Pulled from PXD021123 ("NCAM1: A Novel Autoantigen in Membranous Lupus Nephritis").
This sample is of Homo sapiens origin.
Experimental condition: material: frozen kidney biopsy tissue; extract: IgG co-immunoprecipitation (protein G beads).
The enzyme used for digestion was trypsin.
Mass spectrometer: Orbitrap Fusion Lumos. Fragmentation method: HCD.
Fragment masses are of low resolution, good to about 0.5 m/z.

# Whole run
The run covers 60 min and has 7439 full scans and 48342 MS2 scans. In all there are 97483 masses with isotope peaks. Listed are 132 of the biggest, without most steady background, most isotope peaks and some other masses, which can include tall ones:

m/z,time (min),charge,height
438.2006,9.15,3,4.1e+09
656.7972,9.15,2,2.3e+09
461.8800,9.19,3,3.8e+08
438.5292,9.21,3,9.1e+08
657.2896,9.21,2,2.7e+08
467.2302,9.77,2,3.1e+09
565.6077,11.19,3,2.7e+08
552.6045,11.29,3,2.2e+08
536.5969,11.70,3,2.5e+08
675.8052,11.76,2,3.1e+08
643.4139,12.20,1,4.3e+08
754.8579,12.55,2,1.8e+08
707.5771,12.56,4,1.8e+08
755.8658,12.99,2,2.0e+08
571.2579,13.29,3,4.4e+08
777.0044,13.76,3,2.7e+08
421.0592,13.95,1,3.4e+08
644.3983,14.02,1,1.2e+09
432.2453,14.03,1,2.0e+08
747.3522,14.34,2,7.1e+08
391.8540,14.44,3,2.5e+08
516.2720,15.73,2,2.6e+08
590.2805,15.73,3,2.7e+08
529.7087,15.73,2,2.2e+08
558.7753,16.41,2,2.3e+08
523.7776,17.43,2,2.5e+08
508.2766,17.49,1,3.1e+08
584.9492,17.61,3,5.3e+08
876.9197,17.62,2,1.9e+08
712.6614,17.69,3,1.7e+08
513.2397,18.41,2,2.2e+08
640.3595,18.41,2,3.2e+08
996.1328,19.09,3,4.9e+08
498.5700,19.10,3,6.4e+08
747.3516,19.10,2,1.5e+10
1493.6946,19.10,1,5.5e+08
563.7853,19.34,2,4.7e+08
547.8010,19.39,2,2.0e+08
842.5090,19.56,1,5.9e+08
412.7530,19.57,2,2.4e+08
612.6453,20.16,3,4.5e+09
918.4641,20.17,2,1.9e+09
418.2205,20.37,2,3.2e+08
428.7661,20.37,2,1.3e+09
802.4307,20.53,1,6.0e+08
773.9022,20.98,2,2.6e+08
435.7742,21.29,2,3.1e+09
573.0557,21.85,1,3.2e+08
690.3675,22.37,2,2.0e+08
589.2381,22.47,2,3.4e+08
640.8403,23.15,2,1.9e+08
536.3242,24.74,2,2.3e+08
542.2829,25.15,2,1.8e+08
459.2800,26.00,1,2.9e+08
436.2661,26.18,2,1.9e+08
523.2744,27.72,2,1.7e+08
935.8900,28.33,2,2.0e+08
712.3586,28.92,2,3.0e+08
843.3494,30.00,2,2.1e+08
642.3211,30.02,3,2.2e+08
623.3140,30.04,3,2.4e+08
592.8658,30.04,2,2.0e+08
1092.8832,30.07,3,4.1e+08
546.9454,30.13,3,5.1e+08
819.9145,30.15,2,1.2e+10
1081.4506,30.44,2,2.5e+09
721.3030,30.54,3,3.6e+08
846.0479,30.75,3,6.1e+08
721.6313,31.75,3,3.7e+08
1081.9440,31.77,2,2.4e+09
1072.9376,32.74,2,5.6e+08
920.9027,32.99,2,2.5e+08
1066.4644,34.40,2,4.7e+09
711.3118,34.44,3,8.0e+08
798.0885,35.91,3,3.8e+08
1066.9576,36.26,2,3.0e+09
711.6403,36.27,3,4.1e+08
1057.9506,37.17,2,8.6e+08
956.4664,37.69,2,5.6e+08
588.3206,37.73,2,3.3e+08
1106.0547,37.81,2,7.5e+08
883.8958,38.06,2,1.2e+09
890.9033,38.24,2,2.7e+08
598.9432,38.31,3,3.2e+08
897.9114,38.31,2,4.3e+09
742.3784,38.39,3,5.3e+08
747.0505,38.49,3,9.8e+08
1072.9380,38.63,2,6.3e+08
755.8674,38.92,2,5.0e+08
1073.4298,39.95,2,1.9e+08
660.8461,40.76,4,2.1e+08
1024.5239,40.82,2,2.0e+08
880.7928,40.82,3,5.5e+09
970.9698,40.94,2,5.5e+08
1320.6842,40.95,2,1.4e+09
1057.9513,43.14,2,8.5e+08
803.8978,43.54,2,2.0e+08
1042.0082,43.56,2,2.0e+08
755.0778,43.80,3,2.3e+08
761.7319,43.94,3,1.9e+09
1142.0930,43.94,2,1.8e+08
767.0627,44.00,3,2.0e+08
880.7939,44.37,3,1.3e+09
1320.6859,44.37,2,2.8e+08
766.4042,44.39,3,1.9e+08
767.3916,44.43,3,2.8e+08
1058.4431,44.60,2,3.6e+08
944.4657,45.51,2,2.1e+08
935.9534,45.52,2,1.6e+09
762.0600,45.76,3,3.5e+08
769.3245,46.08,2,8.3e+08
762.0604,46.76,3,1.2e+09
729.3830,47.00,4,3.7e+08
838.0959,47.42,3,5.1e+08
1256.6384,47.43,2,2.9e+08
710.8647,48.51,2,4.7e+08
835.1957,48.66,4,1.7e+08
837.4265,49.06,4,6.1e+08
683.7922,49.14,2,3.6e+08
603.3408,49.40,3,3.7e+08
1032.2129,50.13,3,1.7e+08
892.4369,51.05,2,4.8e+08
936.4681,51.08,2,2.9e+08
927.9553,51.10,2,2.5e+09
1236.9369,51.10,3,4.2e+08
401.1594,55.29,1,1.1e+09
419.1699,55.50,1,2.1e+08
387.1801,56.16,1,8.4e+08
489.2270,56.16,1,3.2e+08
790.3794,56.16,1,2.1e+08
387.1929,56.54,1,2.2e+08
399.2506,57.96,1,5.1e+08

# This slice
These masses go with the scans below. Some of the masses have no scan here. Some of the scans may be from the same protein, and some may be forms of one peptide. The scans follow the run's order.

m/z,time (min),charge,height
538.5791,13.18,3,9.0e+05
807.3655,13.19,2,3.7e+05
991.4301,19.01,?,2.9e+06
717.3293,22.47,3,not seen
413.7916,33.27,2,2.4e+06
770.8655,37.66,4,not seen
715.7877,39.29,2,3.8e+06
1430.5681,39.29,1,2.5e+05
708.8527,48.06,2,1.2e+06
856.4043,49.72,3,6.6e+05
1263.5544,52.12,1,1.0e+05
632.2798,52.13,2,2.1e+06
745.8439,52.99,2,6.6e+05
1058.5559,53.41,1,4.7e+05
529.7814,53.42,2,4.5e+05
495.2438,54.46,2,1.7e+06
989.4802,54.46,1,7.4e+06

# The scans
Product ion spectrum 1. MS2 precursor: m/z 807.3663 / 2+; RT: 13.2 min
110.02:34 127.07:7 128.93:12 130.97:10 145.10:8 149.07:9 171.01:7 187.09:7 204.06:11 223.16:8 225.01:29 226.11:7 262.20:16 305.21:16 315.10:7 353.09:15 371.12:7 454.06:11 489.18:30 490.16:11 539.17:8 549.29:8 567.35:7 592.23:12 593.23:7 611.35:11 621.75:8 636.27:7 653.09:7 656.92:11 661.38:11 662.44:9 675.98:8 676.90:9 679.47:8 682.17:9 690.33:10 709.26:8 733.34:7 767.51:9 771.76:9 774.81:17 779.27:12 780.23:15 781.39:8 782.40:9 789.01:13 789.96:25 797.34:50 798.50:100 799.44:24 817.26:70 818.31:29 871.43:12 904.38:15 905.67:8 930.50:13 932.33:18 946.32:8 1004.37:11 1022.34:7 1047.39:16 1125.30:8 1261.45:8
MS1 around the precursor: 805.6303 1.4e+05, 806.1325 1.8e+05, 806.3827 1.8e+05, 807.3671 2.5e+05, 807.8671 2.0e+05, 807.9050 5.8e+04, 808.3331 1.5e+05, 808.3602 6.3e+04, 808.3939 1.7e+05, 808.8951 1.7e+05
Assignments: y3 +GTK at 305.21; y5 +PS at 489.18; y6 +C at 592.23; y8 +PQ at 817.26; y9 +D at 932.33; y10 +D at 1047.39; y12 +TI at 1261.45; b2 +HS at 225.01; b3 +Q at 353.09; b4 +T at 454.06; b5 +I at 567.35; b6 +D at 682.17; b7 +D at 797.34; b9 +PQ at 1022.34; b10 +C at 1125.30; b5-H2O at 549.29; b7-H2O at 779.27; b7-NH3 at 780.23; b9-H2O at 1004.37; a5 at 539.17; prec-H2O 2+ at 798.50; y5 isotope at 490.16; b7-NH3 isotope at 781.39; y8 isotope at 818.31
Match: HSQTIDDPQCPSGTK
How sure: very strong, 98%

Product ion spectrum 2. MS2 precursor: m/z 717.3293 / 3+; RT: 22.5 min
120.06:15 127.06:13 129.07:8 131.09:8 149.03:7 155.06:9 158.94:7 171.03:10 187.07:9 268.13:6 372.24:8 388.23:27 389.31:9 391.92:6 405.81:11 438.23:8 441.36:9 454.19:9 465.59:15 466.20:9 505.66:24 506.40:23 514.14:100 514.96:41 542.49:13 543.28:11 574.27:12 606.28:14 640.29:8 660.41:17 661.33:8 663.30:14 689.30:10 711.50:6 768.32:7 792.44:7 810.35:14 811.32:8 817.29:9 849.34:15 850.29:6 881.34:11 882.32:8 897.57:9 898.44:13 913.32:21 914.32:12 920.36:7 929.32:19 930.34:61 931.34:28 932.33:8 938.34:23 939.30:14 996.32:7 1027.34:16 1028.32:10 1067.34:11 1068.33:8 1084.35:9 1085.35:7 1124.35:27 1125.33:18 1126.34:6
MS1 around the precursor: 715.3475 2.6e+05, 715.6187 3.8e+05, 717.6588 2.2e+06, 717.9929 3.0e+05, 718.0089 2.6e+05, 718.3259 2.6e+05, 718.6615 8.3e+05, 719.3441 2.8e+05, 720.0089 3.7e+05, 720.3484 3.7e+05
Assignments: y4 at 388.23; y10 at 929.32; y11 2+ +P at 514.14; y12 2+ +G at 542.49; y20 2+ at 897.57; b2 +GE at 187.07; b5 +P[Oxidation]GP at 454.19; b10 at 849.34; b11 +F at 996.32; b12 +A at 1067.34; b13 +G at 1124.35; b21 2+ at 938.34; y1-H2O at 129.07; b7-H2O at 606.28; a2 at 158.94; prec-H2O 3+ at 711.50; imm F at 120.06; y4 isotope at 389.31; b10 isotope at 850.29; b12 isotope at 1068.33; b13 isotope at 1125.33
Match: GEP[Oxidation]GPP[Oxidation]GPAGFAGPP[Oxidation]GADGQP[Oxidation]GAK
How sure: very weak, 35%

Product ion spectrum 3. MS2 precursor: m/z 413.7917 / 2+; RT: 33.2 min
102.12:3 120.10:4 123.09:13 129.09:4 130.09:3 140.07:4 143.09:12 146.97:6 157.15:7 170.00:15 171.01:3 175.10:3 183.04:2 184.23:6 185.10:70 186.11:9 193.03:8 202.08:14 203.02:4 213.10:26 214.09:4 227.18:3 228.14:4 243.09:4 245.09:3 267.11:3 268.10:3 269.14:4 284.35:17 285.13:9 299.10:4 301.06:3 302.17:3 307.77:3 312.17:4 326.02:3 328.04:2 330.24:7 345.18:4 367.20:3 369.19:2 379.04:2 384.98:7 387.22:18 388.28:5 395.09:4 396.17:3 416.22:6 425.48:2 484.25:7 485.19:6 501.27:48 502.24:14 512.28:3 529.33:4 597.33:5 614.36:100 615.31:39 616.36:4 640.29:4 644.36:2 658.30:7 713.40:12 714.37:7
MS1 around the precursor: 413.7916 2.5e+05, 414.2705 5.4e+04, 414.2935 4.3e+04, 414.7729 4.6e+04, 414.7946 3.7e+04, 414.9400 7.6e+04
Assignments: y1 +K at 146.97; y4 +LLQ at 501.27; y5 +L at 614.36; y6 +V at 713.40; b2 +IV at 213.10; y1-H2O at 129.09; y4-NH3 at 484.25; y5-NH3 at 597.33; a2 at 185.10; y4 isotope at 502.24; y5 isotope at 615.31; y6 isotope at 714.37
Match: IVLLLQK
How sure: weak, 45%
Not ruled out: LVLLLQK, weak, 45%
The I/L forms fit the peaks equally well.

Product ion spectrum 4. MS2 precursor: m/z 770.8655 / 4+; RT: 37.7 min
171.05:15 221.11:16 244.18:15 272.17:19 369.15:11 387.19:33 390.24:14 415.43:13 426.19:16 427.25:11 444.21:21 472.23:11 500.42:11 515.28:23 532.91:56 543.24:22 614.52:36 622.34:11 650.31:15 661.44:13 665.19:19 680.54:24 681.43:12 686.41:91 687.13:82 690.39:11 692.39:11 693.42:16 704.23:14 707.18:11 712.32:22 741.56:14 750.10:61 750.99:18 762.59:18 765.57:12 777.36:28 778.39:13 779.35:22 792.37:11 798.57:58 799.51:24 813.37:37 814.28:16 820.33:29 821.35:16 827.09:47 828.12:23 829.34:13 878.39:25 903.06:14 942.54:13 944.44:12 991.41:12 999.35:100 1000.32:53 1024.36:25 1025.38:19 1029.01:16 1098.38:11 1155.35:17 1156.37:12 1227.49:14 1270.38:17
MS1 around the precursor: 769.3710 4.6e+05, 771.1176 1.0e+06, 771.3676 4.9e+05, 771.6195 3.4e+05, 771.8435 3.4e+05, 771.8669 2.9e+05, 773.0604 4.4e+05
Assignments: nothing assigned
Match: not identified

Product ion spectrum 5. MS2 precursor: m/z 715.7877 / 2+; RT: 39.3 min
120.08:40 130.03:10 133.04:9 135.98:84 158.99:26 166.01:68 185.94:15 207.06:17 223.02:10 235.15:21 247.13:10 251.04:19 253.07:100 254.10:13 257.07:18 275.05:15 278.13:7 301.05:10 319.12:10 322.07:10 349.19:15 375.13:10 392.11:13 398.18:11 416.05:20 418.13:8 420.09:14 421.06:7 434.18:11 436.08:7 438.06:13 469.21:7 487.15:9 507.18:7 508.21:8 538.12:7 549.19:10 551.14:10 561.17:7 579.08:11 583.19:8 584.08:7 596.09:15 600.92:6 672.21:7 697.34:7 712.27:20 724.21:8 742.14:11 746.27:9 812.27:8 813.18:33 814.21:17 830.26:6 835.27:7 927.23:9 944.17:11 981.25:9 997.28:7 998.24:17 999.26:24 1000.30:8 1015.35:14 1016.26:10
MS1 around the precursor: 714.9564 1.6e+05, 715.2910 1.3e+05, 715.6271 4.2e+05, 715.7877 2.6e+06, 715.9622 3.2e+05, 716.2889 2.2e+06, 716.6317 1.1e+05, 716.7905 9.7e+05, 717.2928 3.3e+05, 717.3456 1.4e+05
Assignments: y1 +F at 166.01; y2 +S at 253.07; y4 +AY at 487.15; y6 +AN at 672.21; y7 +Y at 835.27; b2 +GT at 158.99; b3 +C[Carbamidomethyl] at 319.12; b5 +NY at 596.09; b7 +YA at 830.26; b8 +N at 944.17; b9 +A at 1015.35; y4-H2O at 469.21; y5-H2O at 583.19; b3-H2O at 301.05; b5-NH3 at 579.08; b6-NH3 at 742.14; b7-H2O at 812.27; b7-NH3 at 813.18; b8-NH3 at 927.23; b9-H2O at 997.28; b4-NH3 or y3 at 416.05; y8 or b9-NH3 at 998.24; imm F at 120.08; imm Y at 135.98; b7-NH3 isotope at 814.21; b9 isotope at 1016.26
Match: GTC[Carbamidomethyl]NYYANAYSF
How sure: very strong, 99%

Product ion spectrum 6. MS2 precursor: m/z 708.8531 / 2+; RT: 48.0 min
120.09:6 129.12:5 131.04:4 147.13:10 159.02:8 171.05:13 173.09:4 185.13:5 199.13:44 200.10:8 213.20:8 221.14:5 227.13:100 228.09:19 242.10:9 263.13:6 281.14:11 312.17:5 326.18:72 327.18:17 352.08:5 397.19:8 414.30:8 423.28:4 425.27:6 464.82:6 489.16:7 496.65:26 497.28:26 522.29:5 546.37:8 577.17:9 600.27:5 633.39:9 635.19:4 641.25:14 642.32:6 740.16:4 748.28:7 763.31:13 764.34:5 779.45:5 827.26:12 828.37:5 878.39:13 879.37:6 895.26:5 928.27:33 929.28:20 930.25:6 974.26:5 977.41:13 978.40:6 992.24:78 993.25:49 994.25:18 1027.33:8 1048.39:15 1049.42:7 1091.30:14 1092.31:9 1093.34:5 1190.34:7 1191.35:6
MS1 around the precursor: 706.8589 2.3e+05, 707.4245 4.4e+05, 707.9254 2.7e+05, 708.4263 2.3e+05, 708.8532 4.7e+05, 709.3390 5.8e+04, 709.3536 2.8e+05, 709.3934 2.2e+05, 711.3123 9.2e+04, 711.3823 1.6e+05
Assignments: y2 +WF at 352.08; y3 +H at 489.16; y5 +GS at 633.39; y6 +D at 748.28; y7 +M[Oxidation] at 895.26; y8 +P at 992.24; y8 2+ at 496.65; y9 +V at 1091.30; y9 2+ at 546.37; y10 +V at 1190.34; b2 +LL at 227.13; b3 +V at 326.18; b4 +V at 425.27; b5 +P at 522.29; b9 at 928.27; y8-H2O at 974.26; a2 at 199.13; a4 at 397.19; a6 at 641.25; imm F at 120.09; imm W at 159.02; b9 isotope at 929.28; y8 isotope at 993.25; y9 isotope at 1092.31; y10 isotope at 1191.35
Match: LLVVPM[Oxidation]DGSHWF
How sure: moderate, 70%
Not ruled out: LLVVP[Oxidation]MDGSHWF, very weak, 30%
Localization is not certain.

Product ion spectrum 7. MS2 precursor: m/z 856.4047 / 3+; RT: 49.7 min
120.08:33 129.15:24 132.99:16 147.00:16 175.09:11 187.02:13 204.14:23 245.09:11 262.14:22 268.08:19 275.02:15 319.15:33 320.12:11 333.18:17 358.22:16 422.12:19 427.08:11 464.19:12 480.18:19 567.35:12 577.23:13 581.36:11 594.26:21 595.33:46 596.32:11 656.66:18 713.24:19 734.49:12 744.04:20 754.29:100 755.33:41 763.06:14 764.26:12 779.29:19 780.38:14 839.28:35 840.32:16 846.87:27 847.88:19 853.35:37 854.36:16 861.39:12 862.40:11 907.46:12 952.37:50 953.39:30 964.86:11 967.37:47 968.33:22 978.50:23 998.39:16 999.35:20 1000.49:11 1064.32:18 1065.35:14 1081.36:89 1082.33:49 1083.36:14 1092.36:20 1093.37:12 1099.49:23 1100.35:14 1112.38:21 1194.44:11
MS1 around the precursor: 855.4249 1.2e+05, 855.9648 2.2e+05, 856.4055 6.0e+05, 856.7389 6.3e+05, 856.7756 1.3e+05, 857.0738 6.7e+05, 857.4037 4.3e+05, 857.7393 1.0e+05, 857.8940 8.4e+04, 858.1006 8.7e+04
Assignments: y1 +R at 175.09; y2 +S at 262.14; y3 +A at 333.18; y4 +F at 480.18; y5 +N at 594.26; y6 +C[Carbamidomethyl] at 754.29; y7 +V at 853.35; y8 +N at 967.37; y9 +N at 1081.36; y10 +I at 1194.44; b4 at 464.19; b5 +M at 595.33; b7 +PF at 839.28; b8 +L at 952.37; b9 +F at 1099.49; b12 2+ +C[Carbamidomethyl]NI at 744.04; b15 2+ +NNV at 907.46; y2-NH3 at 245.09; b5-H2O or y5-NH3 at 577.23; imm F at 120.08; b5 isotope at 596.32; y6 isotope at 755.33; b7 isotope at 840.32; y7 isotope at 854.36; b8 isotope at 953.39; y8 isotope at 968.33; y9 isotope at 1082.33; b9 isotope at 1100.35
Match: KFSTMPFLFC[Carbamidomethyl]NINNVC[Carbamidomethyl]NFASR
How sure: very strong, 99%

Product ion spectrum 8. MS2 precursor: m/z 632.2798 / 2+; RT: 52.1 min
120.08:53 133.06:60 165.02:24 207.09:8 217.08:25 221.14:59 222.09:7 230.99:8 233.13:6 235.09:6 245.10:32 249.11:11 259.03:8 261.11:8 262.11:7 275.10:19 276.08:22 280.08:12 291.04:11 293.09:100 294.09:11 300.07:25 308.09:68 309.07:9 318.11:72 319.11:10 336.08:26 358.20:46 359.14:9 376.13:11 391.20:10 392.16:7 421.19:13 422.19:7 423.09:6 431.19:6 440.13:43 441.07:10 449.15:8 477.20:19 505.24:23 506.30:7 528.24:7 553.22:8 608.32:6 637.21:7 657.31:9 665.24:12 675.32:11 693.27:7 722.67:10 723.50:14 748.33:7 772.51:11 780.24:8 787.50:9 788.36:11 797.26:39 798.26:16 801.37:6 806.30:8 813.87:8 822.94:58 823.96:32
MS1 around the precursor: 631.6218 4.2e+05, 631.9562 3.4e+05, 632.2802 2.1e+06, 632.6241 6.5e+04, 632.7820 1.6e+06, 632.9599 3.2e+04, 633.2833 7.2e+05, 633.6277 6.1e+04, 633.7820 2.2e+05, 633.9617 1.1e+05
Assignments: y1 +N at 133.06; y2 +C[Carbamidomethyl] at 293.09; y3 +F at 440.13; y4 +L at 553.22; y6 +PF at 797.26; b2 +FS at 235.09; b3 +T at 336.08; y2-H2O at 275.10; b2-H2O at 217.08; b3-H2O at 318.11; b4-H2O at 449.15; b6-H2O at 693.27; b7-H2O at 806.30; a2 at 207.09; a3 at 308.09; y3 isotope at 441.07; y6 isotope at 798.26
Match: FSTMPFLFC[Carbamidomethyl]N
How sure: very strong, 99%

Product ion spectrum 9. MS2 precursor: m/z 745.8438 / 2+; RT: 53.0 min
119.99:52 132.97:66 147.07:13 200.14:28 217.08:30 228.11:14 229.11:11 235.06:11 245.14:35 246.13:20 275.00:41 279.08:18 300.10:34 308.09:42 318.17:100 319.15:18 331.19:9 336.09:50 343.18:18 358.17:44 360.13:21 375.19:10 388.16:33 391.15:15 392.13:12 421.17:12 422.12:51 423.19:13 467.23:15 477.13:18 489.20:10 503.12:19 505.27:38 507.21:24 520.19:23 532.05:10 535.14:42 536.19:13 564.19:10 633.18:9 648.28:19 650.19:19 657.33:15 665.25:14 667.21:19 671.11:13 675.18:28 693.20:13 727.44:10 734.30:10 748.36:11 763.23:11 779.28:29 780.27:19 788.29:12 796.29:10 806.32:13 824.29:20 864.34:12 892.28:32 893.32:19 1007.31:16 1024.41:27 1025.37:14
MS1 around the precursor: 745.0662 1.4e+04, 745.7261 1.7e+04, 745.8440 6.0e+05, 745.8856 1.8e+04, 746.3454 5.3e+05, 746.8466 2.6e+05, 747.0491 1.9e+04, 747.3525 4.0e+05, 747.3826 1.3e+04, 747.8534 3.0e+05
Relative to scan 8, the neutral mass is about 227.13 Da heavier. Shared peaks include scan 8's b2, b3 and y1. Shifted by that mass: that scan's y2 to 520.19 (y4 here), y3 to 667.21 (y5 here), y4 to 780.27 (y6 here), y6 to 1024.41 (y8 here).
Assignments: y1 +N at 132.97; y2 +I at 246.13; y3 +N at 360.13; y4 +C[Carbamidomethyl] at 520.19; y5 +F at 667.21; y6 +L at 780.27; y8 +PF at 1024.41; b2 +FS at 235.06; b3 +T at 336.09; b4 +M at 467.23; b5 +P at 564.19; b7 +FL at 824.29; y2-H2O at 228.11; y4-NH3 at 503.12; y5-NH3 at 650.19; b2-H2O at 217.08; b3-H2O at 318.17; b6-H2O at 693.20; b7-H2O at 806.32; a3 at 308.09; y8 isotope at 1025.37
Match: FSTMPFLFC[Carbamidomethyl]NIN
How sure: very strong, 99%

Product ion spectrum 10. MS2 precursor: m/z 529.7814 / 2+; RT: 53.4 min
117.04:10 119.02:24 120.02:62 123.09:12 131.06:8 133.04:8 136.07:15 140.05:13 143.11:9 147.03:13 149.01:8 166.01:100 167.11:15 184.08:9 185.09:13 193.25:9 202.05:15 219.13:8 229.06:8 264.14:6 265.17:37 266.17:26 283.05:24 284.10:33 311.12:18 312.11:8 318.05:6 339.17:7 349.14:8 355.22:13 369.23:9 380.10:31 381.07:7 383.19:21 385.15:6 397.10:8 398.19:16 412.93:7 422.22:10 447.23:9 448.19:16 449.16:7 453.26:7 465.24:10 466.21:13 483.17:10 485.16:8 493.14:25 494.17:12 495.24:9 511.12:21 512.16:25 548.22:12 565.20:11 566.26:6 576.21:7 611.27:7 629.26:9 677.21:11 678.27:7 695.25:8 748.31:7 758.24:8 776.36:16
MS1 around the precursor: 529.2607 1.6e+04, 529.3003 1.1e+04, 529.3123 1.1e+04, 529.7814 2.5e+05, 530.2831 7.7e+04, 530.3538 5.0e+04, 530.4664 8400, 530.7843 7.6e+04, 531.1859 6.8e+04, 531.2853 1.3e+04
Assignments: y1 +F at 166.01; y2 +V at 265.17; y5 +PSV at 548.22; y7 +SL at 748.31; b2 +YF at 311.12; b3 +S at 398.19; b6 +LPS at 695.25; b3-H2O at 380.10; b4-H2O at 493.14; b7-H2O at 776.36; a2 at 283.05; imm F at 120.02; b3-H2O isotope at 381.07
Match: YFSLPSVVF
How sure: very strong, 99%

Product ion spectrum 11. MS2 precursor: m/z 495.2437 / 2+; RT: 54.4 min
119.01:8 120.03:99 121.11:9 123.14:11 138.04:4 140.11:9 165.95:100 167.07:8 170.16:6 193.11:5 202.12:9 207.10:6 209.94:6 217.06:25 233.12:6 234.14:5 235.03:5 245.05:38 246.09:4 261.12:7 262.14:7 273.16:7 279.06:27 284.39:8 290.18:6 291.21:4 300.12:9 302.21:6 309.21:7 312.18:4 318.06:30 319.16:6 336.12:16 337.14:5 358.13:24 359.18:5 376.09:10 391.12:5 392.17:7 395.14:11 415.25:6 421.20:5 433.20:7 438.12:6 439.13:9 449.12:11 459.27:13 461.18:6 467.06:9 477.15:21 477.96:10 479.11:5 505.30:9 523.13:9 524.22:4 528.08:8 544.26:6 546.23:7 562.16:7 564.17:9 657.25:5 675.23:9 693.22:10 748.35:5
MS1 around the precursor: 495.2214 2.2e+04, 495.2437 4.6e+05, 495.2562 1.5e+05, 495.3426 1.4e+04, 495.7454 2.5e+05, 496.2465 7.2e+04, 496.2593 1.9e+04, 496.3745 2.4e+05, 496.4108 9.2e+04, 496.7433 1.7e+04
Against scan 8, this peptide measures about 274.07 Da lighter. Recurring here: that scan's b2 and b3. Shifted by that mass: scan 8's y3 to 165.95 (y1 here), y4 to 279.06 (y2 here), y6 to 523.13 (y4 here).
Assignments: y1 +F at 165.95; y2 +L at 279.06; y4 +PF at 523.13; b2 +FS at 235.03; b3 +T at 336.12; b4 +M at 467.06; b5 +P at 564.17; y2-H2O at 261.12; b2-H2O at 217.06; b3-H2O at 318.06; b4-H2O at 449.12; b6-H2O at 693.22; a2 at 207.10; a4 at 439.13
Match: FSTMPFLF
How sure: very strong, 99%

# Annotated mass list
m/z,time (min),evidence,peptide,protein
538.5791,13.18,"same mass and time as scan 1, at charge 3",HSQTIDDPQCPSGTK,COL4A1
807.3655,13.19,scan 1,HSQTIDDPQCPSGTK,COL4A1
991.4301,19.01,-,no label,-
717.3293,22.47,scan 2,GEP[Oxidation]GPP[Oxidation]GPAGFAGPP[Oxidation]GADGQP[Oxidation]GAK (only a guess),"COL1A1, if the peptide is right"
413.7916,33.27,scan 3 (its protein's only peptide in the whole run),IVLLLQK (I or L uncertain),MYO1G (or a close relative) (rests on one peptide)
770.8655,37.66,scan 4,no label,-
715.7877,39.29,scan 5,GTC[Carbamidomethyl]NYYANAYSF,COL4A1
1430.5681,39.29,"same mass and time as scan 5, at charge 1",GTC[Carbamidomethyl]NYYANAYSF,COL4A1
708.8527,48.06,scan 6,LLVVPM[Oxidation]DGSHWF (site uncertain),UGT1A9 (or a close relative)
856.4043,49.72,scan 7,KFSTMPFLFC[Carbamidomethyl]NINNVC[Carbamidomethyl]NFASR,COL4A1
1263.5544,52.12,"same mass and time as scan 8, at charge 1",FSTMPFLFC[Carbamidomethyl]N,COL4A1
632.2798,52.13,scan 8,FSTMPFLFC[Carbamidomethyl]N,COL4A1
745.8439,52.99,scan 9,FSTMPFLFC[Carbamidomethyl]NIN,COL4A1
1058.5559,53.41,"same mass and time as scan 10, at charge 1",YFSLPSVVF,UGT1A9 (or a close relative)
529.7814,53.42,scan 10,YFSLPSVVF,UGT1A9 (or a close relative)
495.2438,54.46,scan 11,FSTMPFLF,COL4A1
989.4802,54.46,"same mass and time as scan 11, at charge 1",FSTMPFLF,COL4A1

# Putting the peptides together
- Scans 1, 5, 7, 8, 9 and 11: 6 peptides of Collagen alpha-1(IV) chain (COL4A1, P02462). These scans cover residues 1451-1465, 1496-1516 and 1620-1631 of its 1669 residues.
- Scans 6 and 10: 2 peptides of UDP-glucuronosyltransferase 1A9 (UGT1A9, O60656). These scans cover residues 28-39 and 160-168 of its 530 residues. Each could also come from a close relative.